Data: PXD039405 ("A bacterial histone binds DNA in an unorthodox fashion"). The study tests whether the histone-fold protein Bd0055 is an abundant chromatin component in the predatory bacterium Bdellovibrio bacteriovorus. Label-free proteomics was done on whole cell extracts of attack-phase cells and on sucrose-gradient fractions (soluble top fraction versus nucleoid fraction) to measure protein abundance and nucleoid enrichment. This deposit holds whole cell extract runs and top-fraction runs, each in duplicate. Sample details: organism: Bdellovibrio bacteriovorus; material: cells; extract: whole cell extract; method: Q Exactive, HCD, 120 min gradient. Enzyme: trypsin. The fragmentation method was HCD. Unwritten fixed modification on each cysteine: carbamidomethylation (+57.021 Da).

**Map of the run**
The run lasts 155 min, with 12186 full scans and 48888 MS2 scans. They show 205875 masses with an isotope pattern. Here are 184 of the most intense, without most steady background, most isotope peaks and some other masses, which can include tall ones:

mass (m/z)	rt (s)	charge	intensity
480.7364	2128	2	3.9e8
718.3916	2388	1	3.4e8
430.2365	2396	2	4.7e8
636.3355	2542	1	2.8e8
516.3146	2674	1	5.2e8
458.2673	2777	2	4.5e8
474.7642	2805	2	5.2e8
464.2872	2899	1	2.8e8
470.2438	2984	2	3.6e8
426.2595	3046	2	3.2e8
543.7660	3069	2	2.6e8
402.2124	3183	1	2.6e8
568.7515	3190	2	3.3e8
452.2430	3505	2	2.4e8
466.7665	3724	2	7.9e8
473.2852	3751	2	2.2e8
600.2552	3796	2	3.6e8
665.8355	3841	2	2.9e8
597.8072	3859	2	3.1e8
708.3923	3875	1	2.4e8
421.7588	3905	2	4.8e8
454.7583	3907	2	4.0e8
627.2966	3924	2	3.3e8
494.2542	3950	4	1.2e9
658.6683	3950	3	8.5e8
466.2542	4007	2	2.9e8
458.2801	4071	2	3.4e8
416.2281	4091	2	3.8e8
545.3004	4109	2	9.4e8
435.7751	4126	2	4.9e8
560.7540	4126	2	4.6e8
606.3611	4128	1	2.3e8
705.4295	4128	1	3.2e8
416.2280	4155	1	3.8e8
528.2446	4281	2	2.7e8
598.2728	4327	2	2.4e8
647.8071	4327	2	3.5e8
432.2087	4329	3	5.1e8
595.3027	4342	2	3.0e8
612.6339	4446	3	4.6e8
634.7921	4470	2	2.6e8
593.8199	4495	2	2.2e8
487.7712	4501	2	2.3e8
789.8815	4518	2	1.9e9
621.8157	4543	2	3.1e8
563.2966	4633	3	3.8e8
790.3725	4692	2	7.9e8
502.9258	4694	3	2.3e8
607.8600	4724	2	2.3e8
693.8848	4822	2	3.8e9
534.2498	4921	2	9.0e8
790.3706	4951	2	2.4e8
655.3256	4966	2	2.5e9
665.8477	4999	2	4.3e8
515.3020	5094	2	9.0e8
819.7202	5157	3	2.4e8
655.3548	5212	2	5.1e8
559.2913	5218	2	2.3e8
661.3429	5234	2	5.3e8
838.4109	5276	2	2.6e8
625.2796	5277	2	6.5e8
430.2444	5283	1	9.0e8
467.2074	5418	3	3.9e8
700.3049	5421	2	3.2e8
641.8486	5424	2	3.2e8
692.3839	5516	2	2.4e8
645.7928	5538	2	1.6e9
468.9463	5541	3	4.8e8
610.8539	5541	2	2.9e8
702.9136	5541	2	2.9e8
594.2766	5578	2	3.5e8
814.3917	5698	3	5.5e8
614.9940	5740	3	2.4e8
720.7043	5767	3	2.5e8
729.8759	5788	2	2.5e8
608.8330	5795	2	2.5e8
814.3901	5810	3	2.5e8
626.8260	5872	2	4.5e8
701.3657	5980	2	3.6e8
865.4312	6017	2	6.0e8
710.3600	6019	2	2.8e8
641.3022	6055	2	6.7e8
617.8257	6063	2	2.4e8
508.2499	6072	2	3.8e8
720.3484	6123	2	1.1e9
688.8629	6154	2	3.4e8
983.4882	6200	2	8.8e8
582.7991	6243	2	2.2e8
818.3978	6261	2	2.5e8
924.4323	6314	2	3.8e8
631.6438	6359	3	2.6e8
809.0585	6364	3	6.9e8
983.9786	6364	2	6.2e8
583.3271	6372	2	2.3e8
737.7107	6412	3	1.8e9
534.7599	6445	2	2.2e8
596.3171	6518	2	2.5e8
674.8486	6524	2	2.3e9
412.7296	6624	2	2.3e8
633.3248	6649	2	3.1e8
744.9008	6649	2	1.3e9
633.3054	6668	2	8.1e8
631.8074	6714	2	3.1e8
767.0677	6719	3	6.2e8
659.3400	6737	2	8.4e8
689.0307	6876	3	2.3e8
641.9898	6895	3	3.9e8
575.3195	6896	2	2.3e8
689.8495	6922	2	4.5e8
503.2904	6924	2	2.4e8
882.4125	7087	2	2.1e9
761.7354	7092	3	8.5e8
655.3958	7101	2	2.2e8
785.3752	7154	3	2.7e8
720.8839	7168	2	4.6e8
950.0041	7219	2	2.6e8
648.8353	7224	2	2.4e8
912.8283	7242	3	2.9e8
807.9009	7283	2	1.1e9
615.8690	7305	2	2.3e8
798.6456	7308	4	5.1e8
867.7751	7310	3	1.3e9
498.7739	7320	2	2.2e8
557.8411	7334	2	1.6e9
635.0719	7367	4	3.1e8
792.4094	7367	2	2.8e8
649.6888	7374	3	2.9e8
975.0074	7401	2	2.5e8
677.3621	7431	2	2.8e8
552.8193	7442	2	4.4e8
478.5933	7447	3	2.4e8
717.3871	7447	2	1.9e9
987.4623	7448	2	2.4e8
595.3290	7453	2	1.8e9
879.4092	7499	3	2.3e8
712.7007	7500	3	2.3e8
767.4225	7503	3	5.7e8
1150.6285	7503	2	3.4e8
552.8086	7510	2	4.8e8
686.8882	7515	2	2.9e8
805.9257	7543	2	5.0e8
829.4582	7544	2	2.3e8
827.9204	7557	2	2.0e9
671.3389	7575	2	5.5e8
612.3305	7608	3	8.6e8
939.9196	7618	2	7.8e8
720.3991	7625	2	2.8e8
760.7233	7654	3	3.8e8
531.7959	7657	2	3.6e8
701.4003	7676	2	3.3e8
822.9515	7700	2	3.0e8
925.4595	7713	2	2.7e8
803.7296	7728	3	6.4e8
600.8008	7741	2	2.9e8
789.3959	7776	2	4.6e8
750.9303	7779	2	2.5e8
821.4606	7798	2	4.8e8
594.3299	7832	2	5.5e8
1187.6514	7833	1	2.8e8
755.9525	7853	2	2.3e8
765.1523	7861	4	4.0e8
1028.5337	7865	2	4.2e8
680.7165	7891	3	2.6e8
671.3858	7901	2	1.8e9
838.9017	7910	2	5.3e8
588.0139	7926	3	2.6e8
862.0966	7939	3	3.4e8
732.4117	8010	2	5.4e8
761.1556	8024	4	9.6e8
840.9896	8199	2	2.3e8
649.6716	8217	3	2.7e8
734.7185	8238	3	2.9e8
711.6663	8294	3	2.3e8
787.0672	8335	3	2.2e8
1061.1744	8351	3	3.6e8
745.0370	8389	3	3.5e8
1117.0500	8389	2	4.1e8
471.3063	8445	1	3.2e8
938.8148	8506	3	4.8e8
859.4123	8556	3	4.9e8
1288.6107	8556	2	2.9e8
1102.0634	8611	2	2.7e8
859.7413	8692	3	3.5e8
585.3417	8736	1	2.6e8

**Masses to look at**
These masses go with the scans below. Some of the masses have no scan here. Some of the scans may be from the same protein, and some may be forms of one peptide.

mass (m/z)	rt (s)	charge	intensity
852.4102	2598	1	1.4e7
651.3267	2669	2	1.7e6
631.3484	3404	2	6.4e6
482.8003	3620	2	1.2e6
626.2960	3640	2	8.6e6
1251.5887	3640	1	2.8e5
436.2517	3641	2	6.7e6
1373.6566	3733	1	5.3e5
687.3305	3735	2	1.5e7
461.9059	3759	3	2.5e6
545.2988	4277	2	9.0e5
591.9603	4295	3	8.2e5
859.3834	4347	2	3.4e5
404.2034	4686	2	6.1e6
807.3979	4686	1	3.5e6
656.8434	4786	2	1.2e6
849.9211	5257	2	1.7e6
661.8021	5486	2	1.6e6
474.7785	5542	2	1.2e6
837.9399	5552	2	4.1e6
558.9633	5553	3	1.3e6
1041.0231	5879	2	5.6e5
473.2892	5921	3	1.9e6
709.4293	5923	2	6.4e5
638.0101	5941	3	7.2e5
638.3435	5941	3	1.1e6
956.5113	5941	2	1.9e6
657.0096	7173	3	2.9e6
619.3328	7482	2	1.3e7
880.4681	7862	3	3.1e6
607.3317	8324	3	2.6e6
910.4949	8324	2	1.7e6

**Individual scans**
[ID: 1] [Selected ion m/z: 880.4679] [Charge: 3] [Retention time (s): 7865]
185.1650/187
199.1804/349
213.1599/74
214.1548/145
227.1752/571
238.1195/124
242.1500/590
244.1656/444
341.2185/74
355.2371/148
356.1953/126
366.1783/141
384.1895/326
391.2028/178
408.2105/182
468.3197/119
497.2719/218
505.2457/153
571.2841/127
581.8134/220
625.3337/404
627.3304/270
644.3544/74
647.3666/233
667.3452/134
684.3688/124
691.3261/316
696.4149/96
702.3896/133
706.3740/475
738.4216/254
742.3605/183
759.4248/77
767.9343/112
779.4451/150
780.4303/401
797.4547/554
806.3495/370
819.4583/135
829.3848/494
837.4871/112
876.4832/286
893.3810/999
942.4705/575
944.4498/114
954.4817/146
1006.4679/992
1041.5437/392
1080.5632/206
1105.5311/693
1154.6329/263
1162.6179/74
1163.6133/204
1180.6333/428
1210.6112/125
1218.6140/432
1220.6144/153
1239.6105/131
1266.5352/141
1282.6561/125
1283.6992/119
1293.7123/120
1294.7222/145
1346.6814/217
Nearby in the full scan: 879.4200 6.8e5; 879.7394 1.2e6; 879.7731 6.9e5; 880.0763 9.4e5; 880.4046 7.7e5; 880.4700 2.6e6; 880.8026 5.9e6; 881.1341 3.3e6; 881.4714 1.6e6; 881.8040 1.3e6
Rank 1: ILIQNNTPGTQIQLVISDWNM[Oxidation]PK
Reliability: almost certain, 99%
Peaks accounted for:
185.1650,LV-28 internal
199.1804,a2
213.1599,LV internal
214.1548,IQ-28 internal
227.1752,b2
242.1500,IQ internal
244.1656,y2
341.2185,QLV internal
355.2371,LIQ internal
356.1953,IQN internal
384.1895,PGTQ internal
391.2028,y3
468.3197,b4
497.2719,PGTQI internal
505.2457,y4
625.3337,PGTQIQ internal
627.3304,y5-64
691.3261,y5
696.4149,b6
779.4451,b7-18
780.4303,b7-17
797.4547,b7
806.3495,y6
829.3848,y7-64
876.4832,b8-18
893.3810,y7
942.4705,y8-64
1006.4679,y8
1041.5437,y9-64
1105.5311,y9
1162.6179,b11-18
1163.6133,b11-17
1180.6333,b11
1218.6140,y10
1293.7123,b12
1294.7222,b12 13C
1346.6814,y11

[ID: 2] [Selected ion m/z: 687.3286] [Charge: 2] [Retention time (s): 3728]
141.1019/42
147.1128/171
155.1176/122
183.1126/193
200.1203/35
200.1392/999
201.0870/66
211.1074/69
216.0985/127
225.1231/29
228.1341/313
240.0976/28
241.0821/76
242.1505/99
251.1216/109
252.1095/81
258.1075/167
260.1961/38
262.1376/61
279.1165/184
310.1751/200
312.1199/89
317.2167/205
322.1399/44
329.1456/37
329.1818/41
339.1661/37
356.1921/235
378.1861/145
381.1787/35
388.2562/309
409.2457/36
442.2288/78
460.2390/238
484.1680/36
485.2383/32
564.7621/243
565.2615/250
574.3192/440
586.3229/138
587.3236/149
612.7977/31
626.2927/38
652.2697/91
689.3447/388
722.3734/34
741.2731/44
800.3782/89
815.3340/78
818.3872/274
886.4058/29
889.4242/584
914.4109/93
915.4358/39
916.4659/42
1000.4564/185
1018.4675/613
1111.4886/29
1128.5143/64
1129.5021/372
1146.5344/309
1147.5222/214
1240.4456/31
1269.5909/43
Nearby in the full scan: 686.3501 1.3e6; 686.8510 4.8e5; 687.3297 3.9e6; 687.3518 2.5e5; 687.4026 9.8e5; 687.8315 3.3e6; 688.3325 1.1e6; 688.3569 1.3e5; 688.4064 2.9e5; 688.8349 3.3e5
Rank 1: NLQEAEDGEAGLK
Reliability: almost certain, 99%
Peaks accounted for:
147.1128,y1
200.1392,a2
201.0870,EA internal
211.1074,b2-17
228.1341,b2
240.0976,QE-18 internal
242.1505,LQ internal
258.1075,QE internal
260.1961,y2
317.2167,y3
329.1456,QEA internal
339.1661,b3-17
356.1921,b3
388.2562,y4
442.2288,LQEA internal
485.2383,b4
564.7621,y11-18(2+)
565.2615,y11-18(2+) 13C
574.3192,y6
689.3447,y7
800.3782,y8-18
818.3872,y8
889.4242,y9
1000.4564,y10-18
1018.4675,y10
1128.5143,y11-18
1129.5021,y11-17
1146.5344,y11

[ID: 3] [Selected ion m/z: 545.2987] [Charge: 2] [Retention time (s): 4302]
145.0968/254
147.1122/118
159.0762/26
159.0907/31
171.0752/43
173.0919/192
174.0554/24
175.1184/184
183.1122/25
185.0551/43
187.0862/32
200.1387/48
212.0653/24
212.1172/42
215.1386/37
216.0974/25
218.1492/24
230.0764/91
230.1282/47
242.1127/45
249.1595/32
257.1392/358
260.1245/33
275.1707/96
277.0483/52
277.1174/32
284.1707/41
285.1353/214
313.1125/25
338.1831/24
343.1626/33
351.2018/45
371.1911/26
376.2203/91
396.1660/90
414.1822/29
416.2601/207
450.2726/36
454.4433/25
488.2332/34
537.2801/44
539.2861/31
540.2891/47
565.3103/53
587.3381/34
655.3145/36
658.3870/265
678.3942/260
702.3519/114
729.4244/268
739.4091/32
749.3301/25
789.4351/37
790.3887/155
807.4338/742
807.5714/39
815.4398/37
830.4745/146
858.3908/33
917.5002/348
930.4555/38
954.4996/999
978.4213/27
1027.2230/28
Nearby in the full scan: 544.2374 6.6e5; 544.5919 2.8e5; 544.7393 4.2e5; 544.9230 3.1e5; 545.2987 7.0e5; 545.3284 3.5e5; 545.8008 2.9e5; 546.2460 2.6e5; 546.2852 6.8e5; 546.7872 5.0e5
Rank 1: TASTALEGIAR
Reliability: almost certain, 99%
Peaks accounted for:
145.0968,a2
173.0919,b2
175.1184,y1
242.1127,b3-18
260.1245,b3
343.1626,b4-18
371.1911,ALEG internal
416.2601,y4
658.3870,y6
729.4244,y7
830.4745,y8
917.5002,y9

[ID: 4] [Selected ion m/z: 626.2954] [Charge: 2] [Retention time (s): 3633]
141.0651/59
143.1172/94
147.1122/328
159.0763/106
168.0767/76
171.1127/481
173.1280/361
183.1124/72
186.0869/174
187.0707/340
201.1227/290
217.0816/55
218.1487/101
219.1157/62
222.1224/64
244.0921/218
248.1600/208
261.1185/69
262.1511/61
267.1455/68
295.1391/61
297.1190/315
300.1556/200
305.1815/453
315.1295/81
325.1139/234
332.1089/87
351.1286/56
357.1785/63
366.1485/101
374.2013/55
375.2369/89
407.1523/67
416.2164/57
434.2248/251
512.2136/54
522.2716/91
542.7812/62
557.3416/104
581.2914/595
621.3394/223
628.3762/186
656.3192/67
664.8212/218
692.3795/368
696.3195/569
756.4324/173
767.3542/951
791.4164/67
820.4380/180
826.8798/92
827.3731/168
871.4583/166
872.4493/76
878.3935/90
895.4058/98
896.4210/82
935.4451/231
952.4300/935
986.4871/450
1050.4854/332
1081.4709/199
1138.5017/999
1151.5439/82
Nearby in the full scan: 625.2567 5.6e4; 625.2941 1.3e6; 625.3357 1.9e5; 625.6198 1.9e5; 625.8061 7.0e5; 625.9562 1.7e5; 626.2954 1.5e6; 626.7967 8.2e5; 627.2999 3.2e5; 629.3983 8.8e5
Rank 1: IGEGQADFESAK
Reliability: almost certain, 99%
Peaks accounted for:
141.0651,SA-18 internal
143.1172,a2
147.1122,y1
159.0763,SA internal
171.1127,b2
186.0869,GQ internal
187.0707,GE internal
201.1227,y2-17
217.0816,ES internal
218.1487,y2
244.0921,GEG internal
297.1190,EGQ-18 internal
300.1556,b3
305.1815,y3
315.1295,EGQ internal
357.1785,b4
416.2164,y4-18
434.2248,y4
581.2914,y5
696.3195,y6
767.3542,y7
878.3935,y8-17
895.4058,y8
952.4300,y9
1081.4709,y10
1138.5017,y11

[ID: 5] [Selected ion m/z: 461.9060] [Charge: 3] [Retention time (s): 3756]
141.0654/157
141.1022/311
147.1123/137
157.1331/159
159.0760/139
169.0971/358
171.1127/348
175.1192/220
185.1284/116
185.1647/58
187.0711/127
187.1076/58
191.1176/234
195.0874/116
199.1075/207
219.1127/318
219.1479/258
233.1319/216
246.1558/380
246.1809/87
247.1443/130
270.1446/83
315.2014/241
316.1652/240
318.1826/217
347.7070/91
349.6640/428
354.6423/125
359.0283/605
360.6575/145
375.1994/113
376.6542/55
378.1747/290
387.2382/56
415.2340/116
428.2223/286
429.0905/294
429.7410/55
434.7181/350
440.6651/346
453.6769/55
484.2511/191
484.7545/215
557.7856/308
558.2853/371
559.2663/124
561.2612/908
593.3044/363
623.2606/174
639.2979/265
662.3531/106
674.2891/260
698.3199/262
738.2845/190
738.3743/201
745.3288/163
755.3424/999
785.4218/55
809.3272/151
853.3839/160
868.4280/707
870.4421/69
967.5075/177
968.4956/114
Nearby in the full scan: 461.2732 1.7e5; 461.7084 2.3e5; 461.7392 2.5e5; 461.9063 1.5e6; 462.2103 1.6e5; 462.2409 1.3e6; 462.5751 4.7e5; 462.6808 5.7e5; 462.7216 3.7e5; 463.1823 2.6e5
Rank 1: TPAFVIGHGEEAR
Reliability: almost certain, 99%
Peaks accounted for:
141.1022,PA-28 internal
159.0760,GE-28 internal
169.0971,PA internal
171.1127,a2
175.1192,y1
187.0711,GE internal
191.1176,AF-28 internal
195.0874,GH internal
199.1075,b2
219.1127,AF internal
219.1479,FV-28 internal
246.1558,y2
247.1443,FV internal
270.1446,b3
316.1652,PAF internal
318.1826,AFV internal
349.6640,y6(2+)
375.1994,y3
378.1747,y7(2+)
415.2340,PAFV internal
428.2223,y12(3+)
434.7181,y8(2+)
484.2511,y9(2+)
484.7545,y9(2+) 13C
557.7856,y10(2+)
558.2853,y10(2+) 13C
561.2612,y5
593.3044,y11(2+)
698.3199,y6
755.3424,y7
868.4280,y8

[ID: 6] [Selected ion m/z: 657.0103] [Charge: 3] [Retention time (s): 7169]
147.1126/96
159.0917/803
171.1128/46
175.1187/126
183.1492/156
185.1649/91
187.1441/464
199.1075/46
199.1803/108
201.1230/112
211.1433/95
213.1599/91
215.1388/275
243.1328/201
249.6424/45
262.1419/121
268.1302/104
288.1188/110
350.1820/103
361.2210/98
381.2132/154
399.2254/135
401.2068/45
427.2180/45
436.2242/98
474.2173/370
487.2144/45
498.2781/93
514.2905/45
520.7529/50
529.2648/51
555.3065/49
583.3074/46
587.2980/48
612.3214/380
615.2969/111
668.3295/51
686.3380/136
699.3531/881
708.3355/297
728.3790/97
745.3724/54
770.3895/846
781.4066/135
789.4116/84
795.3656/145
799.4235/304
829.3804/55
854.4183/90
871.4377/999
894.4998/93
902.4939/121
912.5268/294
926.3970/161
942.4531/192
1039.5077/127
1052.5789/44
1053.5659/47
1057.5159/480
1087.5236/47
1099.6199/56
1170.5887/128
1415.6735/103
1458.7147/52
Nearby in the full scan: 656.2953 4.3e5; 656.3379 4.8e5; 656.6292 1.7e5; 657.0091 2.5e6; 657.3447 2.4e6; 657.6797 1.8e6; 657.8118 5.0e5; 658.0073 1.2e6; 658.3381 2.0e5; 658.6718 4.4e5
Rank 1: LPTSITDALWTASGGHVSR
Reliability: almost certain, 99%
Peaks accounted for:
159.0917,Imm-W
171.1128,PT-28 internal
175.1187,y1
183.1492,a2
187.1441,IT-28 internal
199.1075,PT internal
201.1230,SI internal
211.1433,b2
215.1388,IT internal
249.6424,y4(2+)
288.1188,TDA internal
350.1820,y7(2+)
361.2210,y3
381.2132,b4-18
399.2254,b4
427.2180,y9-18(2+)
436.2242,y9(2+)
498.2781,y4
520.7529,y10-17(2+)
529.2648,y10(2+)
555.3065,y5
612.3214,y6
615.2969,PTSITD internal
699.3531,y7
728.3790,b7
770.3895,y8
781.4066,b8-18
799.4235,b8
854.4183,y9-17
871.4377,y9
894.4998,b9-18
1039.5077,y10-18
1057.5159,y10
1170.5887,y11

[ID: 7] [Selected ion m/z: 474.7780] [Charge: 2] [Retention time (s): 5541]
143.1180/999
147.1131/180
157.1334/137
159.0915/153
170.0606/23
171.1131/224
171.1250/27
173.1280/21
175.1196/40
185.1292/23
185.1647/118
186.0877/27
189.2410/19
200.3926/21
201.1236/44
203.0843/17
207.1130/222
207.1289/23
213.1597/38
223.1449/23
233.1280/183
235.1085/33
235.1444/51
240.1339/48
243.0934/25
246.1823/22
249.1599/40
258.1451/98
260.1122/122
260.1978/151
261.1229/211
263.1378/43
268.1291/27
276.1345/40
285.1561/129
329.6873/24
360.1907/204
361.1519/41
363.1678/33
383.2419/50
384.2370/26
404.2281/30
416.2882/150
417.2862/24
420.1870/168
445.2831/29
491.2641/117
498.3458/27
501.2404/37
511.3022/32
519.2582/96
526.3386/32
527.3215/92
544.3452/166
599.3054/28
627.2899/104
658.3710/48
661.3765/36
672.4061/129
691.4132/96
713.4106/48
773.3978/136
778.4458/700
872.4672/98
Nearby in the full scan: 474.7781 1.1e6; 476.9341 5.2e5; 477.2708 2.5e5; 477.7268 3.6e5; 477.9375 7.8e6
Rank 1: GISFQGVIK
Reliability: almost certain, 99%
Peaks accounted for:
143.1180,a2
147.1131,y1
171.1131,b2
173.1280,IS-28 internal
185.1647,VI-28 internal
186.0877,QG internal
201.1236,IS internal
207.1130,SF-28 internal
213.1597,VI internal
235.1085,SF internal
240.1339,b3-18
258.1451,b3
260.1978,y2
276.1345,FQ internal
285.1561,QGV internal
363.1678,SFQ internal
416.2882,y4
420.1870,SFQG internal
527.3215,y5-17
544.3452,y5
691.4132,y6
778.4458,y7

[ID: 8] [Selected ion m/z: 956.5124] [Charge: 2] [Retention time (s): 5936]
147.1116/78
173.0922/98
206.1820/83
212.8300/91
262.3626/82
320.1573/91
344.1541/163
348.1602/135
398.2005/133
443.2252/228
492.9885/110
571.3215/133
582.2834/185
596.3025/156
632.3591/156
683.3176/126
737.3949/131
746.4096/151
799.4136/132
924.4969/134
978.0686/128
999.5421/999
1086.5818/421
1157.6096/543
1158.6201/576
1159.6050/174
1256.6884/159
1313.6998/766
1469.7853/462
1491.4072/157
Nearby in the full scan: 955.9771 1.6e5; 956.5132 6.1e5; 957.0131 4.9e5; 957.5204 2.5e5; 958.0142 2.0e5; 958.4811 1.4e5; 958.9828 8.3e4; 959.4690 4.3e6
Rank 1: ATGNVGVGVASPGVNLDVASK
Reliability: almost certain, 99%
Peaks accounted for:
147.1116,y1
173.0922,b2
344.1541,b4
443.2252,b5
582.2834,b7-17
596.3025,PGVNLD internal
632.3591,y6
737.3949,b9-18
746.4096,y7
999.5421,y10
1086.5818,y11
1157.6096,y12
1158.6201,y12 13C
1256.6884,y13
1313.6998,y14
1469.7853,y16

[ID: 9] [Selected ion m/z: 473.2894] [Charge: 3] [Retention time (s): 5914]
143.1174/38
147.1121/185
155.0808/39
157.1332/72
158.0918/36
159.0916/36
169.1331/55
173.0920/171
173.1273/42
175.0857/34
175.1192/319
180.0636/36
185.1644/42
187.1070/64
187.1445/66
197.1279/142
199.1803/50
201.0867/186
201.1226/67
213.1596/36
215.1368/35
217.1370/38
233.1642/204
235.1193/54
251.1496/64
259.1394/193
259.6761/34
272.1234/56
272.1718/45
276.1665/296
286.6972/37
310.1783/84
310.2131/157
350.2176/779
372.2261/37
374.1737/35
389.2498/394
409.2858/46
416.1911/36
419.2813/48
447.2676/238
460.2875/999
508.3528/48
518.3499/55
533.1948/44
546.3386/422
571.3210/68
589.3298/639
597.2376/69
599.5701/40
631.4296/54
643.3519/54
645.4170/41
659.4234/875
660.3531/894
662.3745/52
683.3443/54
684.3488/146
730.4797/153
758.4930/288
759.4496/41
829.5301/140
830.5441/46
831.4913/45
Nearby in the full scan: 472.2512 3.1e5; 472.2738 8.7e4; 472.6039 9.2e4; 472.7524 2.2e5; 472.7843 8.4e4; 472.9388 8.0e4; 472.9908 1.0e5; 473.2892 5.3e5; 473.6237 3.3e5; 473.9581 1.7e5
Rank 1: VLHPVLVAEALTR
Reliability: almost certain, 99%
Peaks accounted for:
158.0918,y1-17
169.1331,PV-28 internal
173.0920,AE-28 internal
175.1192,y1
185.1644,a2
197.1279,PV internal
201.0867,AE internal
213.1596,b2
215.1368,b4-18(2+)
235.1193,HP internal
251.1496,LH internal
259.1394,y2-17
272.1234,AEA internal
276.1665,y2
310.2131,PVL internal
350.2176,b3
372.2261,y3-17
389.2498,y3
447.2676,b4
460.2875,y4
546.3386,b5
571.3210,y5-18
589.3298,y5
631.4296,a6
659.4234,b6
758.4930,b7
829.5301,b8

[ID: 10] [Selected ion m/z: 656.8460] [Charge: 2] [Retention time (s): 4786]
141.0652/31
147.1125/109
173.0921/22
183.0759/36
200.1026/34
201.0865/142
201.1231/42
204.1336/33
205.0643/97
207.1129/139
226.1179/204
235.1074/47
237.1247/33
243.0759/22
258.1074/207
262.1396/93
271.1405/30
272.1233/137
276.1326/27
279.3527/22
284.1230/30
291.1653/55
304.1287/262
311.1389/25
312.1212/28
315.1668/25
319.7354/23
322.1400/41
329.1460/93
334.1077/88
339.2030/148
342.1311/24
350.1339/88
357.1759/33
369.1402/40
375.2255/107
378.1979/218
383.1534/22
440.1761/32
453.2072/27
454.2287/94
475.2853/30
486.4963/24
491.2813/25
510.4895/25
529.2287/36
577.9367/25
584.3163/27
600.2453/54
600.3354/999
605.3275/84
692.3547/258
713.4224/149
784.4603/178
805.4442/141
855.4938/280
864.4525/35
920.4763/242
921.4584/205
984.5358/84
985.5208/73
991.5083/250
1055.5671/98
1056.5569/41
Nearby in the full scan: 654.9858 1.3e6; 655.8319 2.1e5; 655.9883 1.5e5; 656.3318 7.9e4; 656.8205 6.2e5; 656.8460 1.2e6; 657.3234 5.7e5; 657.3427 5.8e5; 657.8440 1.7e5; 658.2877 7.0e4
Rank 1: GAEAEAAIPQIDK
Reliability: highly likely, 90%
Peaks accounted for:
147.1125,y1
258.1074,b3
262.1396,y2
272.1233,AEA internal
311.1389,b4-18
329.1460,b4
339.2030,IPQ internal
357.1759,QID internal
375.2255,y3
440.1761,b5-18
454.2287,PQID internal
529.2287,b6
600.3354,y5
713.4224,y6
784.4603,y7
855.4938,y8
984.5358,y9
1055.5671,y10

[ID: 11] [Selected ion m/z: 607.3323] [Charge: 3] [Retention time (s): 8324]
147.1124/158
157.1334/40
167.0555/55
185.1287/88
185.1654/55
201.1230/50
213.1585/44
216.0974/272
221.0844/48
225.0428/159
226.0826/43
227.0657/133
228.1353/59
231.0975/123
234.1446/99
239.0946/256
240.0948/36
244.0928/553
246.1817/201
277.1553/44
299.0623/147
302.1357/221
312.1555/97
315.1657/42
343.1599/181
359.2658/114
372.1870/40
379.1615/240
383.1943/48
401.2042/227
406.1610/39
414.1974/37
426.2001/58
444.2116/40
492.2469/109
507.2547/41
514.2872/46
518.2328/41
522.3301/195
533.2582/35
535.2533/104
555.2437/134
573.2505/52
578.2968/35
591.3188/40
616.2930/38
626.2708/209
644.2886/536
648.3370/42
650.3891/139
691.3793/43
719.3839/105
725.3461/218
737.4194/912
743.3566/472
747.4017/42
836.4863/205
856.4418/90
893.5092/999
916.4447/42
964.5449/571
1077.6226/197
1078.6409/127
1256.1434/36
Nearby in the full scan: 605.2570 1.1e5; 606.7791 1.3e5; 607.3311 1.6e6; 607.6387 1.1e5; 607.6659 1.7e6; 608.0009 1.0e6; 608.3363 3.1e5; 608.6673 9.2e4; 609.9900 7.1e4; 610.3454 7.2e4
Rank 1: DQVTEAVLAGVSQYIVK
Reliability: almost certain, 99%
Peaks accounted for:
147.1124,y1
157.1334,LA-28 internal
185.1287,LA internal
185.1654,VL-28 internal
201.1230,VT internal
213.1585,VL internal
216.0974,a2
226.0826,b2-18
227.0657,b2-17
228.1353,QV internal
231.0975,TE internal
244.0928,b2
246.1817,y2
277.1553,YI internal
302.1357,TEA internal
315.1657,a3
343.1599,b3
359.2658,y3
372.1870,GVSQ internal
379.1615,SQY internal
401.2042,VTEA internal
426.2001,b4-18
444.2116,b4
492.2469,SQYI internal
522.3301,y4
555.2437,b5-18
573.2505,b5
616.2930,a6
626.2708,b6-18
644.2886,b6
650.3891,y5
725.3461,b7-18
737.4194,y6
743.3566,b7
836.4863,y7
856.4418,b8
893.5092,y8
964.5449,y9
1077.6226,y10

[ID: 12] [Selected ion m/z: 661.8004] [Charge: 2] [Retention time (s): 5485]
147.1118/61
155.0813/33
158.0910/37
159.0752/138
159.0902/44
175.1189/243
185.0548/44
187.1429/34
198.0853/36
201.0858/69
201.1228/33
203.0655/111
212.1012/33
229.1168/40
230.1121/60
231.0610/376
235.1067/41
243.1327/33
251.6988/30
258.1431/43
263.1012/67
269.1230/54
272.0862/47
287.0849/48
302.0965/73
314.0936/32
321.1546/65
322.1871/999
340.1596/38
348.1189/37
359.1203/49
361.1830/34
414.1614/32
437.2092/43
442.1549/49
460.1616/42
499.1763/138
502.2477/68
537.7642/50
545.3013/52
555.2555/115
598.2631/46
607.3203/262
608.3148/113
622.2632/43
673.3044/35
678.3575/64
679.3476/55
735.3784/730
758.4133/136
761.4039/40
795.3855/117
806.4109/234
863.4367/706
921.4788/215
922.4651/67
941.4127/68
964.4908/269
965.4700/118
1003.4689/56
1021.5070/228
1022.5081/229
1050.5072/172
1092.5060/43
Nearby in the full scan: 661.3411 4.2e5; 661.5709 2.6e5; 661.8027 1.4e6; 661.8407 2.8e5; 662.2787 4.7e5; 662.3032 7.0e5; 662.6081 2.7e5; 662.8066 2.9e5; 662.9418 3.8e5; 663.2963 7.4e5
Rank 1: DDAGTGAGAGLDFR
Reliability: almost certain, 99%
Peaks accounted for:
158.0910,y1-17
159.0752,GT internal
175.1189,y1
201.1228,LD-28 internal
203.0655,a2
212.1012,AGT-18 internal
229.1168,LD internal
230.1121,AGT internal
231.0610,b2
235.1067,DF-28 internal
263.1012,DF internal
302.0965,b3
322.1871,y2
359.1203,b4
442.1549,b5-18
499.1763,b6-18
502.2477,y11-18(2+)
537.7642,y12-18(2+)
607.3203,y5
678.3575,y6
735.3784,y7
806.4109,y8
863.4367,y9
964.4908,y10
1021.5070,y11
1022.5081,y11 13C

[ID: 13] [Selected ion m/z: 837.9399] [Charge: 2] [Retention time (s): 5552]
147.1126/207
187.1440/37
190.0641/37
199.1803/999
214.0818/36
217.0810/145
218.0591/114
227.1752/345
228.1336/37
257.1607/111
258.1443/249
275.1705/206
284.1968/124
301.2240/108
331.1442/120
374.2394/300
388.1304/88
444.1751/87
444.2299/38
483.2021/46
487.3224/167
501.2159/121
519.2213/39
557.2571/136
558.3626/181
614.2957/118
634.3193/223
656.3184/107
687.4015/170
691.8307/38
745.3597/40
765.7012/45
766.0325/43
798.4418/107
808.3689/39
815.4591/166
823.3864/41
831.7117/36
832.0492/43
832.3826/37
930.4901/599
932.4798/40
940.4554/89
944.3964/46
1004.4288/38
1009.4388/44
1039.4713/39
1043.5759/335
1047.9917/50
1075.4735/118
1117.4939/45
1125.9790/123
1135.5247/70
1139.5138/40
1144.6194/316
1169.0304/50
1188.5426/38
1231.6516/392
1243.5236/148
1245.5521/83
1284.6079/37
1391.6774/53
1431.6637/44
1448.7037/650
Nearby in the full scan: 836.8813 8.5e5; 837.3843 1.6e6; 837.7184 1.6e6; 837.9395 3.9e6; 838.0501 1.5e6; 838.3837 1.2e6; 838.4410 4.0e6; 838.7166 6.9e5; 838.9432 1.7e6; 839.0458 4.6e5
Rank 1: IIGCSTIDQEALVQK
Reliability: almost certain, 99%
Peaks accounted for:
147.1126,y1
190.0641,GC-28 internal
199.1803,a2
218.0591,GC internal
227.1752,b2
228.1336,VQ internal
257.1607,y2-18
258.1443,y2-17
275.1705,y2
284.1968,b3
331.1442,IGC internal
374.2394,y3
444.1751,DQEA internal
444.2299,b4
487.3224,y4
558.3626,y5
614.2957,b6-18
687.4015,y6
798.4418,y7-17
815.4591,y7
930.4901,y8
1043.5759,y9
1144.6194,y10
1188.5426,b11
1231.6516,y11
1284.6079,b12-17
1391.6774,y12
1431.6637,y13-17
1448.7037,y13

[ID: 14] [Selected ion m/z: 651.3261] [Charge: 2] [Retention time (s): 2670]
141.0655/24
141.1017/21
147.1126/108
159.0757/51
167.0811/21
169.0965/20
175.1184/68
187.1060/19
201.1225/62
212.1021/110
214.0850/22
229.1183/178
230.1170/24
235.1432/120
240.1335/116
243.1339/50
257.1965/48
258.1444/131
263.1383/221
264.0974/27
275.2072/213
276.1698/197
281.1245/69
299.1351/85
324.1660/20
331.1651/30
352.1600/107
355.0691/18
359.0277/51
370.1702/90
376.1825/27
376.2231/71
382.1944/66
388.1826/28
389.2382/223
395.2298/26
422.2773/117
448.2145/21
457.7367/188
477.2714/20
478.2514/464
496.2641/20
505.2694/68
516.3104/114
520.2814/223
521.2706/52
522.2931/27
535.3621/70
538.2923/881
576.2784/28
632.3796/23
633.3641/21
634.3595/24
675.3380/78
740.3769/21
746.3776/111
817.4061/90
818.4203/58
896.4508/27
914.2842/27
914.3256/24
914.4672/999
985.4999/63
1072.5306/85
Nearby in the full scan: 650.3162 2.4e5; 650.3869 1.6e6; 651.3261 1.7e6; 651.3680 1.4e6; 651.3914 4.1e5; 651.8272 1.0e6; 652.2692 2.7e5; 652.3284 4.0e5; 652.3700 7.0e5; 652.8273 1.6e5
Rank 1: GTASAPAAVQTGDR
Reliability: almost certain, 99%
Peaks accounted for:
141.0655,b2-18
159.0757,b2
175.1184,y1
212.1021,b3-18
230.1170,b3
240.1335,APA internal
299.1351,b4-18
370.1702,b5-18
388.1826,b5
448.2145,y4
457.7367,y9(2+)
576.2784,y5
675.3380,y6
746.3776,y7
817.4061,y8
896.4508,y9-18
914.4672,y9
985.4999,y10
1072.5306,y11

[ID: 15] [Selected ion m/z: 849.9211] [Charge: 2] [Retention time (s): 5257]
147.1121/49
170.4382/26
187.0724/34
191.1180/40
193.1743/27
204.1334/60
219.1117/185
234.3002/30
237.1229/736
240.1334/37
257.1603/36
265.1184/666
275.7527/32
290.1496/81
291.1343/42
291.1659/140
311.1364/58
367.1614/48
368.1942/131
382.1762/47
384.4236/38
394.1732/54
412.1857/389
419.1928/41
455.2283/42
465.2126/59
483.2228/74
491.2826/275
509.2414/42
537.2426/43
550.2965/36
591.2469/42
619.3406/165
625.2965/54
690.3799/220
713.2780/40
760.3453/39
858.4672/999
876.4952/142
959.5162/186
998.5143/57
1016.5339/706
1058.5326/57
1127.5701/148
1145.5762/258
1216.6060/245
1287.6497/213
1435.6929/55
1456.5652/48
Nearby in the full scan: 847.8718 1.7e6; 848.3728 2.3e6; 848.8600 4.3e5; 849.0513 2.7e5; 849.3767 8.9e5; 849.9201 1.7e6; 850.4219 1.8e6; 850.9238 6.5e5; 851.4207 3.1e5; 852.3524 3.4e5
Rank 1: TYFAAEGTPAAQSLSGK
Reliability: almost certain, 99%
Peaks accounted for:
147.1121,y1
187.0724,EG internal
191.1180,FA-28 internal
204.1334,y2
219.1117,FA internal
237.1229,a2
240.1334,PAA internal
265.1184,b2
290.1496,FAA internal
291.1659,y3
311.1364,YF internal
368.1942,PAAQ internal
382.1762,YFA internal
394.1732,b3-18
412.1857,b3
419.1928,FAAE internal
455.2283,a4
465.2126,b4-18
483.2228,b4
491.2826,y5
619.3406,y6
690.3799,y7
858.4672,y9
959.5162,y10
998.5143,y11-18
1016.5339,y11
1127.5701,y12-18
1145.5762,y12
1216.6060,y13
1287.6497,y14

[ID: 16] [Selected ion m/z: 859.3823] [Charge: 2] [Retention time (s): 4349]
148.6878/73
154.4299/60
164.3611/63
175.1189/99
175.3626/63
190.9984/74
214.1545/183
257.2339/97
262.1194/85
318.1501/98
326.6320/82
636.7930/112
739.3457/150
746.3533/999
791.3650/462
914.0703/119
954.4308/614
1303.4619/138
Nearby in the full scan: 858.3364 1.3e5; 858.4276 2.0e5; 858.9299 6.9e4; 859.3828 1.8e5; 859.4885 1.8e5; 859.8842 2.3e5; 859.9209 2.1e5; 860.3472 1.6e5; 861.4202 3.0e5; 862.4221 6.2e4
Rank 1: GLGQM[Oxidation]NFYGTNESGAR
Reliability: about even, 60%
Peaks accounted for:
175.1189,y1
791.3650,y8
954.4308,y9

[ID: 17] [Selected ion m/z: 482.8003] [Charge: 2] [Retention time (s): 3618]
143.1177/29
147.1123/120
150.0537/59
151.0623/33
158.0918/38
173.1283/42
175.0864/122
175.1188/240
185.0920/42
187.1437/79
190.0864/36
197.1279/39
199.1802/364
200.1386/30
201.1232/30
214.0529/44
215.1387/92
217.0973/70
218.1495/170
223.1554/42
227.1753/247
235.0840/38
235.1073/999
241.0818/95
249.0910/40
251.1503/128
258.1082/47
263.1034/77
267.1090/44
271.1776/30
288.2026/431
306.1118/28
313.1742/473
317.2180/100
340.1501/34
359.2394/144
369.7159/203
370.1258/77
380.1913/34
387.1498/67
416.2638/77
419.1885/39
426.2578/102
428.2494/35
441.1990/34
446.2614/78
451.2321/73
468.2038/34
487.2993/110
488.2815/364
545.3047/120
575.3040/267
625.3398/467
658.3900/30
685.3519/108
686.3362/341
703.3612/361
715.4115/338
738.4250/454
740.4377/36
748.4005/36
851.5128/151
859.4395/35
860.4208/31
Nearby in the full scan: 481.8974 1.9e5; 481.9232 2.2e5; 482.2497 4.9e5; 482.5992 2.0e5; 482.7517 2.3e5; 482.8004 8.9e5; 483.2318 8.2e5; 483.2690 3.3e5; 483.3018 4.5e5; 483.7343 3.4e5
Rank 1: ILLHEALR
Reliability: highly likely, 95%
Peaks accounted for:
158.0918,y1-17
175.1188,y1
199.1802,a2
223.1554,LH-28 internal
227.1753,b2
251.1503,LH internal
267.1090,HE internal
271.1776,y2-17
288.2026,y2
313.1742,y5(2+)
359.2394,y3
369.7159,y6(2+)
380.1913,LHE internal
426.2578,y7(2+)
451.2321,LHEA internal
488.2815,y4
625.3398,y5
738.4250,y6
851.5128,y7
Probable second peptide in the scan: DFQEEVAK, 2+, precursor 483.23. Ions: y1 147.1123, y2 218.1495, b2 263.1034, y3 317.2180, y4 446.2614, y5 575.3040, y6 703.3612

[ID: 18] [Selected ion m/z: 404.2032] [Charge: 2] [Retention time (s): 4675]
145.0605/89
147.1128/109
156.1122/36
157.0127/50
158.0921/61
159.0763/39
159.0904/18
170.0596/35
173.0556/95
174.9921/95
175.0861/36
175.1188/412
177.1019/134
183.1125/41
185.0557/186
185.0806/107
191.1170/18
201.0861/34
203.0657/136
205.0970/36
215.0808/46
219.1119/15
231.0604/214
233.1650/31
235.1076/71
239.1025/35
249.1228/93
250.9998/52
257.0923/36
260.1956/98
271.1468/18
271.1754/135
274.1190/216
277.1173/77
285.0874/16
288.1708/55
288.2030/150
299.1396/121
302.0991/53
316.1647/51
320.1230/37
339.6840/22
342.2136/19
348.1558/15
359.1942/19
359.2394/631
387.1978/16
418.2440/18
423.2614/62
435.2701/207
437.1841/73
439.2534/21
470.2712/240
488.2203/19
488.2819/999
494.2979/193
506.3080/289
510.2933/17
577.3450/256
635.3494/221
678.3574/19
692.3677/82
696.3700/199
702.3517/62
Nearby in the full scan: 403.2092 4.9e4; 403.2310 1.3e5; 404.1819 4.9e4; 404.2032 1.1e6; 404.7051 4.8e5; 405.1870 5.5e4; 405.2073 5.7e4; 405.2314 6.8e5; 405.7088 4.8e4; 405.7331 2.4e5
Rank 1: DDAAFLR
Reliability: almost certain, 99%
Peaks accounted for:
158.0921,y1-17
175.1188,y1
203.0657,a2
231.0604,b2
271.1754,y2-17
288.2030,y2
302.0991,b3
418.2440,y3-17
435.2701,y3
506.3080,y4
577.3450,y5
692.3677,y6

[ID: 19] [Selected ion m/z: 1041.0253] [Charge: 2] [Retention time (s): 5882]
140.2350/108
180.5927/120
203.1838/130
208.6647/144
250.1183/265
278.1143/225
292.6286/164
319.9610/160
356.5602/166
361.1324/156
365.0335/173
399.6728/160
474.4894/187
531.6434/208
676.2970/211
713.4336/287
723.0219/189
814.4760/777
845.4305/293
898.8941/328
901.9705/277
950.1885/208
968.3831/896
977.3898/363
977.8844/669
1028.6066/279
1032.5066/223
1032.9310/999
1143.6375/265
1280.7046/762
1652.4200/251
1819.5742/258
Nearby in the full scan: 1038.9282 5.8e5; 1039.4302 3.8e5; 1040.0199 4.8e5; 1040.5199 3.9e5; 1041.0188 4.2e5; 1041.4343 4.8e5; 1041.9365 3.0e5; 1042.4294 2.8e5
Rank 1: unknown

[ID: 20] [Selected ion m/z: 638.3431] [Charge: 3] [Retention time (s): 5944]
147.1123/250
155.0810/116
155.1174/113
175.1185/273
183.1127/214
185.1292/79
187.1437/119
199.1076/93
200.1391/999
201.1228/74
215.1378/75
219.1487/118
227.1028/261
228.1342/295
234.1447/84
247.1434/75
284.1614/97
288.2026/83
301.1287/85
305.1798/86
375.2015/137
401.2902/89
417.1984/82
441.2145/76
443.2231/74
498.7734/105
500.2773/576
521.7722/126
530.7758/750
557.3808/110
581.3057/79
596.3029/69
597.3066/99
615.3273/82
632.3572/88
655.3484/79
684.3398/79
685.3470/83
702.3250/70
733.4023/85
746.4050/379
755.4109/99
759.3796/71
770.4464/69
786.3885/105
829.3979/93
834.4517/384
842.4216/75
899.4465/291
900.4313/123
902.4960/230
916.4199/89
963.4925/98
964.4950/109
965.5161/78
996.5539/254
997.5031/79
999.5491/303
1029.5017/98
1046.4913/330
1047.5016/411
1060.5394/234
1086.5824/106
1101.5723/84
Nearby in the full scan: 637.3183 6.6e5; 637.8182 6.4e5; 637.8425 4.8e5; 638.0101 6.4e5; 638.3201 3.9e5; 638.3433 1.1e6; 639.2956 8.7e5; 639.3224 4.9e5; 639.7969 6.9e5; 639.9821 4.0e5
Rank 1: ATGNVGVGVASPGVNLDVASK via the M+1 peak
Reliability: almost certain, 99%
Peaks accounted for:
147.1123,y1
155.0810,b2-18
228.1342,GVA internal
234.1447,y2
305.1798,y3
443.2231,b5
500.2773,y10(2+)
581.3057,b7-18
596.3029,PGVNLD internal
597.3066,PGVNLD internal 13C
615.3273,y6-17
632.3572,y6
746.4050,y7
755.4109,b9
902.4960,y9
999.5491,y10
1086.5824,y11

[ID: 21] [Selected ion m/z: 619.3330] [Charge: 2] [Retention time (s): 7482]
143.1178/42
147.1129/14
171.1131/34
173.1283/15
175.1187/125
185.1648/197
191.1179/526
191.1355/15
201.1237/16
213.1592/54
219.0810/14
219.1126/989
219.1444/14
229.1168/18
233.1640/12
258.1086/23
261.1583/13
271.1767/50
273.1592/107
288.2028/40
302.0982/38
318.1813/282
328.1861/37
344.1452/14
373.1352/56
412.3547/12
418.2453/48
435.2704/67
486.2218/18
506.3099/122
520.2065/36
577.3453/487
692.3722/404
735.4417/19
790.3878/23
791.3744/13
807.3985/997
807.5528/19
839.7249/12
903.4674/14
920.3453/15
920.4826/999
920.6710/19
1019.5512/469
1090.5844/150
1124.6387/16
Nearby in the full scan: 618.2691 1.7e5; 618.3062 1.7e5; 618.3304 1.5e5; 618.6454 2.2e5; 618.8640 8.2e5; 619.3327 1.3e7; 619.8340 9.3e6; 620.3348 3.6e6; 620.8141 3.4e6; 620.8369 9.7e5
Relative to scan 18, the neutral mass is about 430.26 Da heavier. Recurring here: that scan's y1, y2, y3, y4, y5 and y6.
Rank 1: FAVIDDAAFLR
Reliability: almost certain, 99%
Peaks accounted for:
143.1178,AV-28 internal
171.1131,AV internal
175.1187,y1
185.1648,VI-28 internal
191.1179,a2
201.1237,ID-28 internal
213.1592,VI internal
219.1126,b2
229.1168,ID internal
233.1640,FL-28 internal
258.1086,DAA internal
261.1583,FL internal
271.1767,y2-17
288.2028,y2
302.0982,DDA internal
318.1813,b3
328.1861,VID internal
344.1452,IDD internal
373.1352,DDAA internal
418.2453,y3-17
435.2704,y3
506.3099,y4
577.3453,y5
692.3722,y6
807.3985,y7
920.4826,y8
1019.5512,y9
1090.5844,y10

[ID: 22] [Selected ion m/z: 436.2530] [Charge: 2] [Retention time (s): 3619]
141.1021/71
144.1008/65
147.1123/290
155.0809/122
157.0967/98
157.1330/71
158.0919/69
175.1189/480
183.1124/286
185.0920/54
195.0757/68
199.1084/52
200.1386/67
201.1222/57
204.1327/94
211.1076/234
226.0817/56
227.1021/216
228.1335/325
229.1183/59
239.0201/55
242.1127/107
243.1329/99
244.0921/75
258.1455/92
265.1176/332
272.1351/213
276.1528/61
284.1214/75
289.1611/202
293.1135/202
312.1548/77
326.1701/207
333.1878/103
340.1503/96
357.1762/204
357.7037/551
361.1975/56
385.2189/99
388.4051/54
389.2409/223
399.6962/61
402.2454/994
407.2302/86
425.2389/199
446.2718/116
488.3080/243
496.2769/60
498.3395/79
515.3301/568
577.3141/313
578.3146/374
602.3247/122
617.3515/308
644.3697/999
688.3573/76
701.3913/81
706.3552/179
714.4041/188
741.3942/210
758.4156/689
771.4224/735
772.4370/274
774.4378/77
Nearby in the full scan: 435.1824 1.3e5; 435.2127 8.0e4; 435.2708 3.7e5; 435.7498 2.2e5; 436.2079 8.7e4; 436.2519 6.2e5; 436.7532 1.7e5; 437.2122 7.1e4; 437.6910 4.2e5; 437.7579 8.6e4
Rank 1: LNEILNR
Reliability: almost certain, 99%
Peaks accounted for:
158.0919,y1-17
175.1189,y1
200.1386,a2
211.1076,b2-17
226.0817,NE-18 internal
228.1335,b2
243.1329,EI internal
244.0921,NE internal
272.1351,y2-17
289.1611,y2
340.1503,b3-17
357.1762,b3
385.2189,y3-17
402.2454,y3
515.3301,y4
644.3697,y5
741.3942,y6-17
758.4156,y6
Probable second peptide in the scan: YEMITGR, 2+, precursor 435.21. Ions: b2 293.1135, y3 333.1878, y4 446.2718, y5 577.3141, y6 706.3552

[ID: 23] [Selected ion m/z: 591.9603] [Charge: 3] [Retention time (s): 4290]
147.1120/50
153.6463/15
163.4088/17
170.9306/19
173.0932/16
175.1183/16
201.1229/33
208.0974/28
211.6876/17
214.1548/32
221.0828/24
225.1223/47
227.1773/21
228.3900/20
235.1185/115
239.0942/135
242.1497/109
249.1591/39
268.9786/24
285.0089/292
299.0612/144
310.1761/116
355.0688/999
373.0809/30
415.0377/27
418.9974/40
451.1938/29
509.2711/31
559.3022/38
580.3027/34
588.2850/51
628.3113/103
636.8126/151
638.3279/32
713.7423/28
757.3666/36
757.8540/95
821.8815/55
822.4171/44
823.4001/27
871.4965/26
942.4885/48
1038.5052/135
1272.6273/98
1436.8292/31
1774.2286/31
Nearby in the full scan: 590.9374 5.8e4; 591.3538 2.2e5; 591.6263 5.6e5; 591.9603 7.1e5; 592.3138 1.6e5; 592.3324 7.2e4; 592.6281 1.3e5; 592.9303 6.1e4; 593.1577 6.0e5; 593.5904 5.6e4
Rank 1: unidentified

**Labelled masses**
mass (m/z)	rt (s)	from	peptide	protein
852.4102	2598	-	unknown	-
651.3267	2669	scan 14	GTASAPAAVQTGDR	Cell wall surface anchor family protein (Q6MKF5)
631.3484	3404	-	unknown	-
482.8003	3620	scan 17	ILLHEALR	aroE
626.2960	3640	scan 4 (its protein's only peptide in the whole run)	IGEGQADFESAK	yhfA (rests on one peptide)
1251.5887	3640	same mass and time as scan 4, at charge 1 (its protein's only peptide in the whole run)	IGEGQADFESAK	yhfA (rests on one peptide)
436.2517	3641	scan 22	LNEILNR	Cell wall surface anchor family protein (Q6MKF5)
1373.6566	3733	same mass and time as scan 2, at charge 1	NLQEAEDGEAGLK	cheY
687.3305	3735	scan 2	NLQEAEDGEAGLK	cheY
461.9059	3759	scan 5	TPAFVIGHGEEAR	aroE
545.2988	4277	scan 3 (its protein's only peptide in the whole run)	TASTALEGIAR	H (rests on one peptide)
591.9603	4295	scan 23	unknown	-
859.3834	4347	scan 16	GLGQM[Oxidation]NFYGTNESGAR (uncertain)	Cell wall surface anchor family protein (Q6MKF5), if the peptide is right
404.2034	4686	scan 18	DDAAFLR	chey
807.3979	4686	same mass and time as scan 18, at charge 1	DDAAFLR	chey
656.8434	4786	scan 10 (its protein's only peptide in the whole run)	GAEAEAAIPQIDK	DUF3750 domain-containing protein (Q6MPT3) (rests on one peptide)
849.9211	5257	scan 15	TYFAAEGTPAAQSLSGK	Cell wall surface anchor family protein (Q6MKF5)
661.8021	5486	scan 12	DDAGTGAGAGLDFR	Cell wall surface anchor family protein (Q6MKF5)
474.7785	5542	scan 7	GISFQGVIK	Cell wall surface anchor family protein (Q6MKF5)
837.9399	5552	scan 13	IIGCSTIDQEALVQK	chey
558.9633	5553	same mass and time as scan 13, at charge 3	IIGCSTIDQEALVQK	chey
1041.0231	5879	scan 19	unknown	-
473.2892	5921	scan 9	VLHPVLVAEALTR	aroE
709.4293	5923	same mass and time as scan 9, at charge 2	VLHPVLVAEALTR	aroE
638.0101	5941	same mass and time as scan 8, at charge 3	ATGNVGVGVASPGVNLDVASK	Cell wall surface anchor family protein (Q6MKF5)
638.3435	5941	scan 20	ATGNVGVGVASPGVNLDVASK via the M+1 peak	Cell wall surface anchor family protein (Q6MKF5)
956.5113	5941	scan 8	ATGNVGVGVASPGVNLDVASK	Cell wall surface anchor family protein (Q6MKF5)
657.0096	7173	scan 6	LPTSITDALWTASGGHVSR	Cell wall surface anchor family protein (Q6MKF5)
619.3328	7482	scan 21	FAVIDDAAFLR	chey
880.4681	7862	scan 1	ILIQNNTPGTQIQLVISDWNM[Oxidation]PK	cheY
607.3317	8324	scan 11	DQVTEAVLAGVSQYIVK	cheY
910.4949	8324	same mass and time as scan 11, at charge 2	DQVTEAVLAGVSQYIVK	cheY

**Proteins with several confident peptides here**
- Scans 1, 2 and 11: 3 peptides of Chemotaxis resonse regulator CheY (cheY, Q6MKI1). These scans cover residues 32-67 and 98-114 of its 134 residues.
- Scans 5, 9 and 17: 3 peptides of AroE protein (aroE, Q6MMW5). These scans cover residues 92-99, 113-125 and 233-245 of its 277 residues.
- Scans 6, 7, 8, 12, 14, 15, 20 and 22: 7 peptides of Cell wall surface anchor family protein (Bd2439, Q6MKF5). These scans cover residues 23-31, 191-197, 583-622, 733-763 and 874-887 of its 1107 residues. Scan 16 may belong here too.
- Scans 13, 18 and 21: 3 peptides of Response regulator (chey, Q68VD5). These scans cover residues 5-15 and 78-92 of its 130 residues.